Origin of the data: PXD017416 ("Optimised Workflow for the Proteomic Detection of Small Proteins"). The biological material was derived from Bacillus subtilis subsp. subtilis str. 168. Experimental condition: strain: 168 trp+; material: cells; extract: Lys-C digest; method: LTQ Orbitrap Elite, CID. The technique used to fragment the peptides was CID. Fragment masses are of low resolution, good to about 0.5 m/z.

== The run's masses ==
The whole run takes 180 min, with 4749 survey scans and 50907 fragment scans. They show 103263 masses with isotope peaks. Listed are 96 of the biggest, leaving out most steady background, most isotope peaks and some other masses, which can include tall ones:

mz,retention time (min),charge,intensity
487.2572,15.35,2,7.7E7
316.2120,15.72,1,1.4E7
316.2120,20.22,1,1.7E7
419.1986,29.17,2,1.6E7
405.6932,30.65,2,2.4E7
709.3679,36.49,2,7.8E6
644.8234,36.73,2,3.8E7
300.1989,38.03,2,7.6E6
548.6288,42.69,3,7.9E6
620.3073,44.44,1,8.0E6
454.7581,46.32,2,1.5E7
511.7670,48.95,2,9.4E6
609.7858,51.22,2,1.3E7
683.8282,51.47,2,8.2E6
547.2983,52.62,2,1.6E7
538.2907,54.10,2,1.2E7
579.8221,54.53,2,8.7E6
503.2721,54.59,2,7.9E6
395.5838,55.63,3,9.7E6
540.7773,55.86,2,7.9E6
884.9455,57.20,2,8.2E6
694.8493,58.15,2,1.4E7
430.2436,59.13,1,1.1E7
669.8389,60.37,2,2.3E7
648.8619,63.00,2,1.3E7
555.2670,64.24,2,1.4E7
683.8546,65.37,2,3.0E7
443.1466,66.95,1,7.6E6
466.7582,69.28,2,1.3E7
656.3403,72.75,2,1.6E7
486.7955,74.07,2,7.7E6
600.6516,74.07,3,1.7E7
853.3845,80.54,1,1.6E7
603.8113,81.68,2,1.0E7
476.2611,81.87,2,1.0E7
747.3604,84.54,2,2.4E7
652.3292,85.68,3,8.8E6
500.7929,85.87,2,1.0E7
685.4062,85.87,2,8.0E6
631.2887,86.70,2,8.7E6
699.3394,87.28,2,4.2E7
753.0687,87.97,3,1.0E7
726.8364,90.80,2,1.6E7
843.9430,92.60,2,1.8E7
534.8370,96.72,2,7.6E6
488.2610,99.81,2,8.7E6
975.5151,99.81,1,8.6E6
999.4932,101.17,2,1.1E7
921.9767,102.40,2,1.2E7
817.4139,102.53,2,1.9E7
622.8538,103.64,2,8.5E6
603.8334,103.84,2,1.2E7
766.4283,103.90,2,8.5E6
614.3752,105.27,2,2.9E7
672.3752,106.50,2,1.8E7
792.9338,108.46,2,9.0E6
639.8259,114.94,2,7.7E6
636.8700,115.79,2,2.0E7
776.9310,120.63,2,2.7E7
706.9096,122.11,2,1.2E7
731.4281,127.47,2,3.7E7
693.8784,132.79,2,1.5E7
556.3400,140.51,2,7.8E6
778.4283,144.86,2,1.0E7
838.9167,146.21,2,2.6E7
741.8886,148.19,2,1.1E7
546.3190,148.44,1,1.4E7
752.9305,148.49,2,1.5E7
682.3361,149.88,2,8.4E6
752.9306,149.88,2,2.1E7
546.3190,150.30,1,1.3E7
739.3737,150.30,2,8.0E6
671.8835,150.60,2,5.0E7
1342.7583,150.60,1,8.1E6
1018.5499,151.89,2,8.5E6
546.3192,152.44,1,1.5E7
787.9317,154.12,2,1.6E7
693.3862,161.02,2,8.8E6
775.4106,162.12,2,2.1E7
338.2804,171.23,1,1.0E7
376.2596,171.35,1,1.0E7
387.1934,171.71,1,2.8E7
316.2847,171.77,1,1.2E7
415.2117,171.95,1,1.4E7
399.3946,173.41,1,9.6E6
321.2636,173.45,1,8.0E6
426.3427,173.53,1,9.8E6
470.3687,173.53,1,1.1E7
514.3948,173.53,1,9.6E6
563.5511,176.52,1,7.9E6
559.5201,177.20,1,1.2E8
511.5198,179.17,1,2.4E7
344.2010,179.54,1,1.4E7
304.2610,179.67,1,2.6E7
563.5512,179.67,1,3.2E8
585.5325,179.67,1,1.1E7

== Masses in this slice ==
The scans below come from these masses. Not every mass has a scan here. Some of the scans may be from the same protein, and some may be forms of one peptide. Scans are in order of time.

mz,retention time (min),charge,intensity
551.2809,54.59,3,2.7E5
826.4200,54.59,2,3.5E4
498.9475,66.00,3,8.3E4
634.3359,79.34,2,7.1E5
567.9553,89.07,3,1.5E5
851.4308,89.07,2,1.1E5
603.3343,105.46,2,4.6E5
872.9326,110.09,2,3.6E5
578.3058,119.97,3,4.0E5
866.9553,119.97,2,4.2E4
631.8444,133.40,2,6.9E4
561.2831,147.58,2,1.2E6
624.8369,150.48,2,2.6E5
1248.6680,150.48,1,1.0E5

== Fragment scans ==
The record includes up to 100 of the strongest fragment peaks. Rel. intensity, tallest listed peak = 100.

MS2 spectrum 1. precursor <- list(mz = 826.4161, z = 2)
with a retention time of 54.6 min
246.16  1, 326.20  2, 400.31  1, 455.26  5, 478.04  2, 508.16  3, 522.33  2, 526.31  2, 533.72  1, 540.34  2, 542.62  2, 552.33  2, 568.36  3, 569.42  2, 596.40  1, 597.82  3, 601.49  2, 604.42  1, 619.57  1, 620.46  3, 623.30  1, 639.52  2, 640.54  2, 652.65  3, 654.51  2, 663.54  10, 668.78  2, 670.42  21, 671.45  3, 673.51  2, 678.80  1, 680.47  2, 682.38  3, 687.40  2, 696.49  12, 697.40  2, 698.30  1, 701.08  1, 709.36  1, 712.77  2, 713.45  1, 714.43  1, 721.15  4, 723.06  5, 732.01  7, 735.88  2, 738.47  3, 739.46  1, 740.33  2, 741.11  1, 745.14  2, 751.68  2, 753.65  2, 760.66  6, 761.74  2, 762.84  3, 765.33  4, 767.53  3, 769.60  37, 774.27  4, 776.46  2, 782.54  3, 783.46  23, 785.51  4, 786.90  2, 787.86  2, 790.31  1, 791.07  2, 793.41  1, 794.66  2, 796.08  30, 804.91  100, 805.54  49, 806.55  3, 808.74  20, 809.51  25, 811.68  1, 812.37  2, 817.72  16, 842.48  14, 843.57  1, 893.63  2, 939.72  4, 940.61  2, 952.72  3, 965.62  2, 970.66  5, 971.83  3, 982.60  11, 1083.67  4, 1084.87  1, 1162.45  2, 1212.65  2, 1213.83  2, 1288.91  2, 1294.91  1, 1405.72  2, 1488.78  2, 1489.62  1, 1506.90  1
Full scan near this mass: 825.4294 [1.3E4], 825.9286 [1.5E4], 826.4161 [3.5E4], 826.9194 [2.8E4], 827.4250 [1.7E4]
Peaks accounted for: 663.54 (y(12)^2), 670.42 (y(6)), 671.45 (y(6) iso1), 682.38 (b(6)), 721.15 (y(13)^2), 767.53 (y(7)-H2O), 769.60 (y(14)^2), 782.54 (a(7)), 785.51 (y(7)), 817.72 (parent-H2O^2), 842.48 (y(8)), 843.57 (y(8) iso1), 952.72 (y(9)-H2O), 970.66 (y(9)), 971.83 (y(9) iso1), 982.60 (b(9)), 1083.67 (y(10)), 1488.78 (b(14)-NH3), 1489.62 (b(14)-NH3 iso1)
Proposed sequence: [Carbamyl]-APDLELKGDHGETVK (probable, 85%)

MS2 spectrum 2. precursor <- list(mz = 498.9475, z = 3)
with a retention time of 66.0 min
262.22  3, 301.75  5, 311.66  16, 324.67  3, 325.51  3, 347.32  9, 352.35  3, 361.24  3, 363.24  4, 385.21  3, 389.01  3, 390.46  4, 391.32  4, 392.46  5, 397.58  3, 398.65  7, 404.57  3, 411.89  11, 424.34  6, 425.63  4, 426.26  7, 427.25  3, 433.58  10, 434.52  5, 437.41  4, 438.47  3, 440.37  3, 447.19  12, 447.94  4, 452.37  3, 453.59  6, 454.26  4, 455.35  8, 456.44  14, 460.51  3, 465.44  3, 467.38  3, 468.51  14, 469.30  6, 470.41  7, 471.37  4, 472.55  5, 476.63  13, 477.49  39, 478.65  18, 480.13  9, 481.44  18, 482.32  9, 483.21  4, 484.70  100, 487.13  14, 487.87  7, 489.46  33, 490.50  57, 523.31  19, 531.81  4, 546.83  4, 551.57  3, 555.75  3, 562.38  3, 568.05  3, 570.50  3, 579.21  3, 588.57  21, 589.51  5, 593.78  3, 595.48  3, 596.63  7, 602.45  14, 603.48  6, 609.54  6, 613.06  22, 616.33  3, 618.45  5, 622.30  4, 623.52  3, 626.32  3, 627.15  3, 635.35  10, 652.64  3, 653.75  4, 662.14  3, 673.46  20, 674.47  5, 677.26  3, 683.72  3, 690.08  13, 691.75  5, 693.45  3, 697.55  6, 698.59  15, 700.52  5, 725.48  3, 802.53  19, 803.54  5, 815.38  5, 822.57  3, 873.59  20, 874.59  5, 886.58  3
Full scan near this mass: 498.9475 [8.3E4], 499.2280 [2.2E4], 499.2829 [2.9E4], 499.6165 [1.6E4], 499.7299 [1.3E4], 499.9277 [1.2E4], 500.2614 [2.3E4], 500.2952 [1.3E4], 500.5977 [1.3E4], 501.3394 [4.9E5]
Peaks accounted for: 311.66 (b(5)^2), 347.32 (b(6)^2), 361.24 (y(3)), 411.89 (b(7)^2), 447.19 (b(8)^2), 487.13 (y(9)^2), 489.46 (y(4)), 523.31 (b(4)), 602.45 (y(5)), 603.48 (y(5) iso1), 613.06 (y(11)^2), 622.30 (b(5)), 673.46 (y(6)), 674.47 (y(6) iso1), 693.45 (b(6)), 802.53 (y(7)), 803.54 (y(7) iso1), 873.59 (y(8)), 874.59 (y(8) iso1)
Proposed sequence: [Carbamyl]-VKDHVAEALQTLK (favoured, 70%); or VK[Carbamyl]DHVAEALQTLK (outside chance, 20%)
The site of the modification is ambiguous.

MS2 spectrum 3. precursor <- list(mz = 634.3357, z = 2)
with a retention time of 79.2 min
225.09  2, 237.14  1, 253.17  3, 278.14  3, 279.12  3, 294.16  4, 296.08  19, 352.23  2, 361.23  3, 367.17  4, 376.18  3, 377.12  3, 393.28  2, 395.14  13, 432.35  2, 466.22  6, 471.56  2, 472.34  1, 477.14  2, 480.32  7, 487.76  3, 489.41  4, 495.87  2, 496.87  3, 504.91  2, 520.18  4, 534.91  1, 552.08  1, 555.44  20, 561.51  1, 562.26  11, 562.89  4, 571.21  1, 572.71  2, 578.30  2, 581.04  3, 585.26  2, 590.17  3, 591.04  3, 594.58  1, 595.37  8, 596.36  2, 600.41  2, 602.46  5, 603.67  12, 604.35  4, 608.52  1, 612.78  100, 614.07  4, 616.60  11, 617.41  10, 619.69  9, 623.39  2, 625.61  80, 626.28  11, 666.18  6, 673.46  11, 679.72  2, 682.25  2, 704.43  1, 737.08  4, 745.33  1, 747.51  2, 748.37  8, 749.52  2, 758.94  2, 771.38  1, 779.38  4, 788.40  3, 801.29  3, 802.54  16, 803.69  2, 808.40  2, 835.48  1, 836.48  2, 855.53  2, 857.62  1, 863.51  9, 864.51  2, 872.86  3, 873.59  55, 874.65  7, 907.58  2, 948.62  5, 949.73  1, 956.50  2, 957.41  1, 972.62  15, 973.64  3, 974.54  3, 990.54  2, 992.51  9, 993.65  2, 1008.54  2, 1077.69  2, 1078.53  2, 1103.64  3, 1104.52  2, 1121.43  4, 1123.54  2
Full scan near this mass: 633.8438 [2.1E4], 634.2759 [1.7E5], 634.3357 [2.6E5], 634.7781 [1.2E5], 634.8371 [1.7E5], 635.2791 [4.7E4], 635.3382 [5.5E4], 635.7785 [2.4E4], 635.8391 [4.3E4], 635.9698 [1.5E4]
Peaks accounted for: 278.14 (b(2)-H2O), 296.08 (b(2)), 361.23 (y(3)), 367.17 (a(3)), 377.12 (b(3)-H2O), 395.14 (b(3)), 466.22 (b(4)), 489.41 (y(4)), 555.44 (y(10)^2), 595.37 (b(5)), 596.36 (b(5) iso1), 602.46 (y(5)), 625.61 (parent-H2O^2), 626.28 (parent-NH3^2), 673.46 (y(6)), 779.38 (b(7)), 802.54 (y(7)), 803.69 (y(7) iso1), 873.59 (y(8)), 874.65 (y(8) iso1), 972.62 (y(9)), 973.64 (y(9) iso1), 1103.64 (b(10)-H2O)
Proposed sequence: [Carbamyl]-DHVAEALQTLK (favoured, 80%)

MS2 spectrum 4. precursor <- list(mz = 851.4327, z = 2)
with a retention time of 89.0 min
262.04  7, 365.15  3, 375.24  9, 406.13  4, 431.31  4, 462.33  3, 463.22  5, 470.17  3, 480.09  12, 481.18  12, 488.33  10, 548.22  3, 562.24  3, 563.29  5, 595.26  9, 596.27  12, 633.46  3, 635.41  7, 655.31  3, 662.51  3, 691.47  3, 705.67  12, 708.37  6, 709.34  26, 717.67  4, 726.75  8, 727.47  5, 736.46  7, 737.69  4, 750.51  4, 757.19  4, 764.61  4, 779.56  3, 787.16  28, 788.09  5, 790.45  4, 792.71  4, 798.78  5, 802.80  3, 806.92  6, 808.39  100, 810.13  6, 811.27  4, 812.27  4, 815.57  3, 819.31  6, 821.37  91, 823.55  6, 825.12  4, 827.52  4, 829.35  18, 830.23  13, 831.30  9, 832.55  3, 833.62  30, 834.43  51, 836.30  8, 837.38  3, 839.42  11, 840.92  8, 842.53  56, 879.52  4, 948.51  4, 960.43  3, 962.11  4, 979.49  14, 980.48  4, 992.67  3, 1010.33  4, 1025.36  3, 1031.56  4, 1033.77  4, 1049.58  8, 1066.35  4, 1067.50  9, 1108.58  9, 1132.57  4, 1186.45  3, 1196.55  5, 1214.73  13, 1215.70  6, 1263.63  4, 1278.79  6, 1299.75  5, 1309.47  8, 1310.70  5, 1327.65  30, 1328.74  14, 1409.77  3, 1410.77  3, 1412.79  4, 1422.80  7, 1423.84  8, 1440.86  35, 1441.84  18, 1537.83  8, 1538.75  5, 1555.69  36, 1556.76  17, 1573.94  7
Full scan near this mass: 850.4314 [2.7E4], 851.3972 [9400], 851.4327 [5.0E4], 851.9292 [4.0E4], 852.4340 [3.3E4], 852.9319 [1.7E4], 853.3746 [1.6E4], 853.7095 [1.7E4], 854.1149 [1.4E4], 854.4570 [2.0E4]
Peaks accounted for: 262.04 (y(2)), 375.24 (y(3)), 406.13 (b(3)-H2O), 463.22 (b(4)-H2O), 481.18 (b(4)), 488.33 (y(4)), 635.41 (y(5)), 705.67 (y(12)^2), 736.46 (y(6)), 787.16 (y(13)^2), 823.55 (y(7)), 842.53 (parent-H2O^2), 879.52 (b(7)), 948.51 (b(8)-H2O), 979.49 (y(8)), 980.48 (y(8) iso1), 1049.58 (b(9)-H2O), 1067.50 (b(9)), 1108.58 (y(9)), 1196.55 (b(10)-H2O), 1214.73 (b(10)), 1215.70 (b(10) iso1), 1278.79 (y(11)), 1327.65 (b(11)), 1328.74 (b(11) iso1), 1409.77 (y(12)), 1410.77 (y(12) iso1), 1422.80 (b(12)-H2O), 1440.86 (b(12)), 1441.84 (b(12) iso1), 1537.83 (b(13)-H2O), 1555.69 (b(13)), 1556.76 (b(13) iso1)
Proposed sequence: EYMGIERSTFLIDK (secure, 99%)

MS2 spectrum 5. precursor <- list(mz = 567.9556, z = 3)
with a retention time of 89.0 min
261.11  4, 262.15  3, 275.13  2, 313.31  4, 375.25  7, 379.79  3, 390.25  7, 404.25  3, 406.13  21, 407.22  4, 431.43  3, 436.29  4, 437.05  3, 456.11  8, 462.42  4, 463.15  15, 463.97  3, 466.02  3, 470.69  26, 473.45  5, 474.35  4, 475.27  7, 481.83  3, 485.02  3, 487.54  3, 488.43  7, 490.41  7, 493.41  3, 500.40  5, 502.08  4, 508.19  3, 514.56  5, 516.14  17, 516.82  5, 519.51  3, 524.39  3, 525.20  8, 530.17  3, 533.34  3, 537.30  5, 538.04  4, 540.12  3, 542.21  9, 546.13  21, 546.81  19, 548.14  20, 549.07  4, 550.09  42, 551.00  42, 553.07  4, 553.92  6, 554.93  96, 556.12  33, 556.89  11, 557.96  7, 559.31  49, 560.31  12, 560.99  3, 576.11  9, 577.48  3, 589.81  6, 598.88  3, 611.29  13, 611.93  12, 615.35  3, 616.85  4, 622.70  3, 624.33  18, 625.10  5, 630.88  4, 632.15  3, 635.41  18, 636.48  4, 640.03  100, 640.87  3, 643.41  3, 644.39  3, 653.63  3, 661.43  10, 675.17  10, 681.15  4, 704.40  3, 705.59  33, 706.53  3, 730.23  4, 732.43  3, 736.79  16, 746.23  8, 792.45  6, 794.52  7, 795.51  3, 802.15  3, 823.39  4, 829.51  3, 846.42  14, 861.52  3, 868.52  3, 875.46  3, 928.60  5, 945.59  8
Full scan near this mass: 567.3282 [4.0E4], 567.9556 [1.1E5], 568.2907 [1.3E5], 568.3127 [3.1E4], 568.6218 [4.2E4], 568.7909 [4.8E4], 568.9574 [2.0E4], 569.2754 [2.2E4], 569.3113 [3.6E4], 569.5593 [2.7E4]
Same neutral mass as scan 4, in a different charge state and at about the same time. Shared peaks include scan 4's y(3), y(5), y(7) and y(12)^2.
Peaks accounted for: 375.25 (y(3)), 406.13 (b(3)-H2O), 407.22 (b(3)-H2O iso1), 463.15 (b(4)-H2O), 463.97 (b(4)-H2O iso1), 470.69 (y(12)^3), 554.93 (y(9)^2), 576.11 (b(5)-H2O), 611.29 (y(10)^2), 635.41 (y(5)), 636.48 (y(5) iso1), 640.03 (y(11)^2), 705.59 (y(12)^2), 823.39 (y(7))
Proposed sequence: EYMGIERSTFLIDK (secure, 99%)

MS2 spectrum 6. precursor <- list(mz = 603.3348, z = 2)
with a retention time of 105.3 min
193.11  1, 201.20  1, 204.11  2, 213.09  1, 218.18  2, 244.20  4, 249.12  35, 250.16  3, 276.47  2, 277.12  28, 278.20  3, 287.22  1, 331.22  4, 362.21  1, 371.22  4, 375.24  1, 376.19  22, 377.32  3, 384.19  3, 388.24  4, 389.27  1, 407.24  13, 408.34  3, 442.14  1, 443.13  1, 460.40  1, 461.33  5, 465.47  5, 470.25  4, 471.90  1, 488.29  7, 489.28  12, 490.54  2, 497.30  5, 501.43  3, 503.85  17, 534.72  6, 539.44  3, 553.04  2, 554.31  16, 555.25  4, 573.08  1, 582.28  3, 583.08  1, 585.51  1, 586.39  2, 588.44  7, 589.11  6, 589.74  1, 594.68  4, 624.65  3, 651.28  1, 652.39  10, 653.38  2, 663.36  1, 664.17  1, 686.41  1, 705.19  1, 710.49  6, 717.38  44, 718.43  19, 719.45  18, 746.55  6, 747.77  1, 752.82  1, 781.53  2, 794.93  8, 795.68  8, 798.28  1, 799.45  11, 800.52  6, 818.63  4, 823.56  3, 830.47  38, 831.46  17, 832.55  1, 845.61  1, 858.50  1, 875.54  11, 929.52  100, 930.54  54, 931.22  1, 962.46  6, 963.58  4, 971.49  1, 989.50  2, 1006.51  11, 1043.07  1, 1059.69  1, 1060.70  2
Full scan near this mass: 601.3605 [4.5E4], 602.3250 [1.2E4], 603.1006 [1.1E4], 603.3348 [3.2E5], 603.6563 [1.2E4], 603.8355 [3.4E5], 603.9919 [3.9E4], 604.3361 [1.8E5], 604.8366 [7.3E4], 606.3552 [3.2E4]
Peaks accounted for: 244.20 (y(2)), 249.12 (a(2)), 277.12 (b(2)), 376.19 (b(3)), 377.32 (b(3) iso1), 407.24 (y(3)), 408.34 (y(3) iso1), 461.33 (a(4)), 465.47 (y(7)^2), 489.28 (b(4)), 554.31 (y(4)), 555.25 (y(4) iso1), 652.39 (b(5)), 653.38 (b(5) iso1), 717.38 (y(5)), 718.43 (y(5) iso1), 799.45 (b(6)), 800.52 (b(6) iso1), 830.47 (y(6)), 831.46 (y(6) iso1), 929.52 (y(7)), 930.54 (y(7) iso1), 962.46 (b(7)), 963.58 (b(7) iso1)
Proposed sequence: YIVLYFYPK (secure, 99%)

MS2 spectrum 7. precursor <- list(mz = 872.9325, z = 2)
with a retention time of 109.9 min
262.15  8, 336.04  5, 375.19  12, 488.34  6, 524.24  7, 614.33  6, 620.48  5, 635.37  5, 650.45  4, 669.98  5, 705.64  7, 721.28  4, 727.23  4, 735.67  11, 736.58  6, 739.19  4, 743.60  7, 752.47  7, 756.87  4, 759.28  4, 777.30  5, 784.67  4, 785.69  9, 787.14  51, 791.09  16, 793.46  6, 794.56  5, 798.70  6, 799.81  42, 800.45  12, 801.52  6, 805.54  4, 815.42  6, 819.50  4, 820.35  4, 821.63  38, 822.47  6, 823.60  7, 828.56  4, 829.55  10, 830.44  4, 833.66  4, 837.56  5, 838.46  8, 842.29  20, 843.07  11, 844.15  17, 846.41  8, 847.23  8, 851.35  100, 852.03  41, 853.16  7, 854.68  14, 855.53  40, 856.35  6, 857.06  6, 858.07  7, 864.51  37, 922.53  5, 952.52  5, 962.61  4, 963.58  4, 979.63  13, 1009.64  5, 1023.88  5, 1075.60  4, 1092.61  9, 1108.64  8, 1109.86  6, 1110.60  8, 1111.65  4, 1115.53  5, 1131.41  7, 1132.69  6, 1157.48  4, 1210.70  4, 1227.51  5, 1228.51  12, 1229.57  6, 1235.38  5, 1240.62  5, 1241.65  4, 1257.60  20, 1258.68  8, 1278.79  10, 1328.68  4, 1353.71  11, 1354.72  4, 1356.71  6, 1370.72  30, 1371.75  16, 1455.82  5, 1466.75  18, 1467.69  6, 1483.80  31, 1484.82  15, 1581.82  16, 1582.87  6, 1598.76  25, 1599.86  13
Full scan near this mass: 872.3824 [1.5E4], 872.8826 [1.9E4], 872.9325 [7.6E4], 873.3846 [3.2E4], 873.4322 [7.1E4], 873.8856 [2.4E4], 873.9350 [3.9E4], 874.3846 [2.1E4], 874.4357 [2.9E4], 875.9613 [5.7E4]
Relative to scan 4, the neutral mass is about 43.00 Da heavier. Shared peaks include scan 4's y(3), y(4), y(5), y(7), y(8), y(9), y(11) and y(13)^2. Shifted by that mass: that scan's b(4) to 524.24, b(7) to 922.53, b(9) to 1110.60, b(10) to 1257.60, b(11) to 1370.72.
Peaks accounted for: 262.15 (y(2)), 375.19 (y(3)), 488.34 (y(4)), 524.24 (b(4)), 635.37 (y(5)), 787.14 (y(13)^2), 791.09 (b(13)-H2O^2), 799.81 (b(13)^2), 805.54 (y(7)-H2O), 823.60 (y(7)), 922.53 (b(7)), 962.61 (y(8)-NH3), 979.63 (y(8)), 1009.64 (b(8)), 1092.61 (b(9)-H2O), 1108.64 (y(9)), 1110.60 (b(9)), 1111.65 (b(9) iso1), 1240.62 (b(10)-NH3), 1241.65 (b(10)-NH3 iso1), 1257.60 (b(10)), 1258.68 (b(10) iso1), 1278.79 (y(11)), 1353.71 (b(11)-NH3), 1354.72 (b(11)-NH3 iso1), 1370.72 (b(11)), 1371.75 (b(11) iso1), 1455.82 (a(12)), 1466.75 (b(12)-NH3), 1467.69 (b(12)-NH3 iso1), 1483.80 (b(12)), 1484.82 (b(12) iso1), 1581.82 (b(13)-NH3), 1582.87 (b(13)-NH3 iso1), 1598.76 (b(13)), 1599.86 (b(13) iso1)
Proposed sequence: [Carbamyl]-EYMGIERSTFLIDK (probable, 85%)

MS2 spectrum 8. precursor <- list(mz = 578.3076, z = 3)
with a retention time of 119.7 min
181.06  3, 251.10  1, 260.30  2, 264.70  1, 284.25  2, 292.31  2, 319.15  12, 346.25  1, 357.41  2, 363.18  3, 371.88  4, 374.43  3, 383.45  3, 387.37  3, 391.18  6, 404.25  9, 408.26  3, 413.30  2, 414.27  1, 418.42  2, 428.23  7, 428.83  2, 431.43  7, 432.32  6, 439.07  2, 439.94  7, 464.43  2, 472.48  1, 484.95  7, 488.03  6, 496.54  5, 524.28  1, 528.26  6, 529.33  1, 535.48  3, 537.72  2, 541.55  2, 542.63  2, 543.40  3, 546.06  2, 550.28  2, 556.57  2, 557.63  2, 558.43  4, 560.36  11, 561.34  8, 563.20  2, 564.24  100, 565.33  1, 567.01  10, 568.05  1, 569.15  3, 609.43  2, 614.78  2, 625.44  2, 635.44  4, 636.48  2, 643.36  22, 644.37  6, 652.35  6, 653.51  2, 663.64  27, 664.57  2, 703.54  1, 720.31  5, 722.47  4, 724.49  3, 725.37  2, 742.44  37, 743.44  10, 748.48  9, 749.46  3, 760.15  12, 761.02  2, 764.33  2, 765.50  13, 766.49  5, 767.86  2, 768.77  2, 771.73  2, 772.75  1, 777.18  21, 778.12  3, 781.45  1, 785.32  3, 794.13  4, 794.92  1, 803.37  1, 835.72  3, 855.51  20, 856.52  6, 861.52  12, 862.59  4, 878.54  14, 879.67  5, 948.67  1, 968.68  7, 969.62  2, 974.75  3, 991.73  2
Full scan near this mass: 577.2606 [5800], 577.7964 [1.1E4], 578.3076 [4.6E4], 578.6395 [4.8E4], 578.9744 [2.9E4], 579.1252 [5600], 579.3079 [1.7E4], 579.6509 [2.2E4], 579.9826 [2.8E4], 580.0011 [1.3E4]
Peaks accounted for: 181.06 (b(1)), 408.26 (b(3)), 413.30 (y(3)), 439.94 (b(7)^2), 484.95 (y(8)^2), 496.54 (b(8)^2), 528.26 (y(4)), 529.33 (y(4) iso1), 541.55 (y(9)^2), 643.36 (y(5)), 644.37 (y(5) iso1), 663.64 (y(11)^2), 742.44 (y(6)), 743.44 (y(6) iso1), 748.48 (b(6)-NH3), 749.46 (b(6)-NH3 iso1), 765.50 (b(6)), 766.49 (b(6) iso1), 777.18 (y(13)^2), 794.13 (b(13)^2), 855.51 (y(7)), 856.52 (y(7) iso1), 861.52 (b(7)-NH3), 862.59 (b(7)-NH3 iso1), 878.54 (b(7)), 879.67 (b(7) iso1), 968.68 (y(8)), 969.62 (y(8) iso1)
Proposed sequence: [Carbamyl]-HNLPFLLLVDDEHK (probable, 90%)

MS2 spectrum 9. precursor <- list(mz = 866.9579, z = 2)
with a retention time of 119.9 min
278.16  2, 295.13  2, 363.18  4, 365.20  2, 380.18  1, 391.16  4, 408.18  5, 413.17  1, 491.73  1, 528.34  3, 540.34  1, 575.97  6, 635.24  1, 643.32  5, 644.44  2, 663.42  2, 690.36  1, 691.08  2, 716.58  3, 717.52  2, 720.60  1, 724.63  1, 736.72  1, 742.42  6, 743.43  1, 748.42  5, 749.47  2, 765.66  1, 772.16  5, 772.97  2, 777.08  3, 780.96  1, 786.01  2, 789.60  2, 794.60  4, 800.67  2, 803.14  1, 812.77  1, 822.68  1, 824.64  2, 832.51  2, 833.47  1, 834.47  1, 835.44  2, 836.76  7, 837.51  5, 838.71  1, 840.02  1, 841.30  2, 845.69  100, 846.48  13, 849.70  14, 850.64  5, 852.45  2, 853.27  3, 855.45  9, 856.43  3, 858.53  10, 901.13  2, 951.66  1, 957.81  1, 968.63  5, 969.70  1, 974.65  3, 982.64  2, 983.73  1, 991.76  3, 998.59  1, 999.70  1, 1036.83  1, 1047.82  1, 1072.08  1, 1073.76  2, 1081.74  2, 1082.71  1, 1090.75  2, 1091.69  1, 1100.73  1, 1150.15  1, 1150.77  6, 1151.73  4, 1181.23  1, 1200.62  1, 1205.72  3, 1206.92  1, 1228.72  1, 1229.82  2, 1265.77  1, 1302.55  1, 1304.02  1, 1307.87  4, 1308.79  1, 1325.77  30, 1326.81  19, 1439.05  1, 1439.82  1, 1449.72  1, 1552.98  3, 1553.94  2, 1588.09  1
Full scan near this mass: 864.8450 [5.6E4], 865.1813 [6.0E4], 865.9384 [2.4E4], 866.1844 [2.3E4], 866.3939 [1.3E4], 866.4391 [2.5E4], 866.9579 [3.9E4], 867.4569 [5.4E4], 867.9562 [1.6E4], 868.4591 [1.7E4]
Same neutral mass as scan 8, in a different charge state and at about the same time. The peaks in common include that scan's b(3), y(4), y(5), y(6), y(7), y(8) and y(13)^2.
Peaks accounted for: 295.13 (b(2)), 391.16 (b(3)-NH3), 408.18 (b(3)), 528.34 (y(4)), 643.32 (y(5)), 644.44 (y(5) iso1), 742.42 (y(6)), 743.43 (y(6) iso1), 748.42 (b(6)-NH3), 749.47 (b(6)-NH3 iso1), 777.08 (y(13)^2), 837.51 (y(7)-H2O), 838.71 (y(7)-H2O iso1), 855.45 (y(7)), 856.43 (y(7) iso1), 968.63 (y(8)), 969.70 (y(8) iso1), 974.65 (b(8)-NH3), 991.76 (b(8)), 1073.76 (b(9)-NH3), 1090.75 (b(9)), 1091.69 (b(9) iso1), 1205.72 (b(10)), 1307.87 (y(11)-H2O), 1308.79 (y(11)-H2O iso1), 1325.77 (y(11)), 1326.81 (y(11) iso1), 1552.98 (y(13)), 1553.94 (y(13) iso1)
Proposed sequence: [Carbamyl]-HNLPFLLLVDDEHK (probable, 90%)

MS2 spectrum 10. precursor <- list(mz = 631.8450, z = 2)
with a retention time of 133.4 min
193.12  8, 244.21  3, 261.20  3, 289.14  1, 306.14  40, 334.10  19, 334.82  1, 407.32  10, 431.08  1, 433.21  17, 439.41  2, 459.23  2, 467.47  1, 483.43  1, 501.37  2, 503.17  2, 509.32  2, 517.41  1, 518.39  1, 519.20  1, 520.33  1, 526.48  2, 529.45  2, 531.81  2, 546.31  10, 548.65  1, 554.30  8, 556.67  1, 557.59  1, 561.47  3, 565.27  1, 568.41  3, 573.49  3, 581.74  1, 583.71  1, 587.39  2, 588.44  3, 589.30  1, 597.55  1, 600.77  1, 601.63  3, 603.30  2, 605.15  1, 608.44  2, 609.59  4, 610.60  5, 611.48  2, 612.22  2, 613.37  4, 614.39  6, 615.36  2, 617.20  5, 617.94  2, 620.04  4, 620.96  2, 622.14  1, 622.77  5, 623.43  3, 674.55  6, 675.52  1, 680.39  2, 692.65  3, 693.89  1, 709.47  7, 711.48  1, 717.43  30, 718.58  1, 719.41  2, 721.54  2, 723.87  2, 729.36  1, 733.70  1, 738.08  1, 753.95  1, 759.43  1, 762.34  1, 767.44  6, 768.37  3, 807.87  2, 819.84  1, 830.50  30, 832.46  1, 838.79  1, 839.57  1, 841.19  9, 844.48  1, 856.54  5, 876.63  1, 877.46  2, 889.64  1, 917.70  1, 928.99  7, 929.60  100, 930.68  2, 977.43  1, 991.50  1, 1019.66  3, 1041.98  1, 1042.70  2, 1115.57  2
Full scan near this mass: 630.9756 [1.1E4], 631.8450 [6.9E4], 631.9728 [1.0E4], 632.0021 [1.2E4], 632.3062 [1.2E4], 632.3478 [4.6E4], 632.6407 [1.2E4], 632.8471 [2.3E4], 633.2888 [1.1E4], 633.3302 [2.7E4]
Compared with scan 6, this peptide measures about 57.02 Da heavier. The peaks in common include scan 6's y(2), y(3), y(4), y(5), y(6) and y(7). Shifted by that mass: that scan's b(2) to 334.10, b(3) to 433.21, b(4) to 546.31, b(5) to 709.47, b(6) to 856.54.
Peaks accounted for: 193.12 (a(1)), 244.21 (y(2)), 306.14 (a(2)), 334.10 (b(2)), 407.32 (y(3)), 433.21 (b(3)), 546.31 (b(4)), 554.30 (y(4)), 709.47 (b(5)), 717.43 (y(5)), 718.58 (y(5) iso1), 830.50 (y(6)), 856.54 (b(6)), 929.60 (y(7)), 930.68 (y(7) iso1), 1019.66 (b(7)), 1042.70 (y(8))
Proposed sequence: [Carbamidomethyl]-YIVLYFYPK (favoured, 80%)

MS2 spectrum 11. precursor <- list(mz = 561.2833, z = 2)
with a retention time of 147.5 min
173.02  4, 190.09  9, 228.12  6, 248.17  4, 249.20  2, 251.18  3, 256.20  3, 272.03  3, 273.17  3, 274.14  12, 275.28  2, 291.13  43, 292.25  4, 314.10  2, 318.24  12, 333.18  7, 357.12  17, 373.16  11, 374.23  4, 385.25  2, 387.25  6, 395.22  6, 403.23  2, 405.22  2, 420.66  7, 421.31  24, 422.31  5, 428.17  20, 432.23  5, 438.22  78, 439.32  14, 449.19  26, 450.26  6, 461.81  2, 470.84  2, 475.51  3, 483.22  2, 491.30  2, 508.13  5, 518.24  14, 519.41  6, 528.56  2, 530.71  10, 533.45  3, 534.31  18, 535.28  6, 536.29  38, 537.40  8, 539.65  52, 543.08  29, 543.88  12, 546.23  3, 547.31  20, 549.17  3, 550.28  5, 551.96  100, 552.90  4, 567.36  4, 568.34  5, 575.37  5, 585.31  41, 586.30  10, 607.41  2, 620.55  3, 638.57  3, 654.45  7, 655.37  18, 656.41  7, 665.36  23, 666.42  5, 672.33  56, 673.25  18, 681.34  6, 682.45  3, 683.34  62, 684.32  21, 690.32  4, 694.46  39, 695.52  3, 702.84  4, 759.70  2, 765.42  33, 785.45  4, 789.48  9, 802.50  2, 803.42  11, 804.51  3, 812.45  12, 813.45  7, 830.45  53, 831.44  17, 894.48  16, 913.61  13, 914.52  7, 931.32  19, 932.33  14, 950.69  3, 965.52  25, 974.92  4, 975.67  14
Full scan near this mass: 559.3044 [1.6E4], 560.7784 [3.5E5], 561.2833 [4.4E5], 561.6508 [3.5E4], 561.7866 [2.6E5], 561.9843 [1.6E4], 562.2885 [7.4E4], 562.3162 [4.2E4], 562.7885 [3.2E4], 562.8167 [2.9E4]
Peaks accounted for: 228.12 (b(2)), 274.14 (y(4)^2), 333.18 (y(2)), 357.12 (b(3)), 428.17 (b(4)), 432.23 (y(3)), 547.31 (y(4)), 551.96 (parent-H2O^2), 575.37 (b(5)), 672.33 (b(6)-H2O), 673.25 (b(6)-H2O iso1), 690.32 (b(6)), 694.46 (y(5)), 695.52 (y(5) iso1), 765.42 (y(6)), 789.48 (b(7)), 894.48 (y(7)), 965.52 (y(8))
Proposed sequence: [Carbamyl]-LAEAFDVWK (probable, 85%)

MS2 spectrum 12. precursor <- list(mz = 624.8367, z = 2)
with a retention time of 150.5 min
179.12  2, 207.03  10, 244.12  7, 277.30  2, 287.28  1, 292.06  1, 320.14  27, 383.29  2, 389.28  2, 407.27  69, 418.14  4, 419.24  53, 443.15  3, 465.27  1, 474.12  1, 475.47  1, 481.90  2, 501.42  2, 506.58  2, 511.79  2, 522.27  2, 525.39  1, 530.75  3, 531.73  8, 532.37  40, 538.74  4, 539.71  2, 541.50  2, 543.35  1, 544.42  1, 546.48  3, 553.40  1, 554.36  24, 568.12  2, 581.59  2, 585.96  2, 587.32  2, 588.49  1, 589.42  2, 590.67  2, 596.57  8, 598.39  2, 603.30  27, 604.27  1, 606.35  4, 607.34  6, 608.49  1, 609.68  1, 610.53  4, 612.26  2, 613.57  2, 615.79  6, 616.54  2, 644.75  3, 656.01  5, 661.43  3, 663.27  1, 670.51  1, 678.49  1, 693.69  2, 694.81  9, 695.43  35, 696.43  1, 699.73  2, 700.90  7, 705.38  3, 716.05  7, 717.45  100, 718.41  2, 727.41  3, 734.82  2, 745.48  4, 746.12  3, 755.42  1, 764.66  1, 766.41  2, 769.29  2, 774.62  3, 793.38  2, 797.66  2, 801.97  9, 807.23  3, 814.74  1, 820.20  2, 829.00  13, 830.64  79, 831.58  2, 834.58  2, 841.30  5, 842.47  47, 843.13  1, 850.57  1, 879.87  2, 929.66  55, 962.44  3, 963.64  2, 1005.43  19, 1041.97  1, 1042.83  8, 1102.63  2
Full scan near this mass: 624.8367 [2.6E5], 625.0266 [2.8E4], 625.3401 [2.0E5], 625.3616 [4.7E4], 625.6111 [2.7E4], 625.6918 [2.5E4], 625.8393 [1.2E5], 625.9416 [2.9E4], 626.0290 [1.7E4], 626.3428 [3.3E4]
Compared with scan 6, this peptide measures about 43.00 Da heavier. The peaks in common include that scan's y(2), y(3), y(4), y(5), y(6) and y(7). Moved by the same mass: scan 6's b(2) to 320.14, b(3) to 419.24, b(4) to 532.37, b(5) to 695.43, b(6) to 842.47.
Peaks accounted for: 207.03 (b(1)), 244.12 (y(2)), 320.14 (b(2)), 389.28 (y(3)-H2O), 407.27 (y(3)), 419.24 (b(3)), 532.37 (b(4)), 554.36 (y(4)), 695.43 (b(5)), 696.43 (b(5) iso1), 717.45 (y(5)), 718.41 (y(5) iso1), 830.64 (y(6)), 831.58 (y(6) iso1), 842.47 (b(6)), 929.66 (y(7)), 1005.43 (b(7)), 1042.83 (y(8)), 1102.63 (b(8))
Proposed sequence: [Carbamyl]-YIVLYFYPK (probable, 90%)

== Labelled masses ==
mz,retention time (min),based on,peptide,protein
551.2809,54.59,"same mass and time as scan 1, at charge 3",[Carbamyl]-APDLELKGDHGETVK,ygaF
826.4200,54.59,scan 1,[Carbamyl]-APDLELKGDHGETVK,ygaF
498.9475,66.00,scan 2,[Carbamyl]-VKDHVAEALQTLK (site uncertain),ygaF
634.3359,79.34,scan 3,[Carbamyl]-DHVAEALQTLK (uncertain),"ygaF, if the peptide is right"
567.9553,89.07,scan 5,EYMGIERSTFLIDK,ygaF
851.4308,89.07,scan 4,EYMGIERSTFLIDK,ygaF
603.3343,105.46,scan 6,YIVLYFYPK,ygaF
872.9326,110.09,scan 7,[Carbamyl]-EYMGIERSTFLIDK,ygaF
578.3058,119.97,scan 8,[Carbamyl]-HNLPFLLLVDDEHK,ygaF
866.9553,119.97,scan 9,[Carbamyl]-HNLPFLLLVDDEHK,ygaF
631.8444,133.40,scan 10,[Carbamidomethyl]-YIVLYFYPK (uncertain),"ygaF, if the peptide is right"
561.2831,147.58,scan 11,[Carbamyl]-LAEAFDVWK,ygaF
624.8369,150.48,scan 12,[Carbamyl]-YIVLYFYPK,ygaF
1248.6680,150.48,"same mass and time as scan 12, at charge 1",[Carbamyl]-YIVLYFYPK,ygaF

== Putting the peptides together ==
- Scans 1, 2, 4, 5, 6, 7, 8, 9, 11 and 12: 6 peptides of Peroxiredoxin Bcp (ygaF, Q796Y8). These scans cover residues 9-23, 31-39, 84-106, 114-127 and 140-152 of its 157 residues. Scans 3 and 10 may belong here too.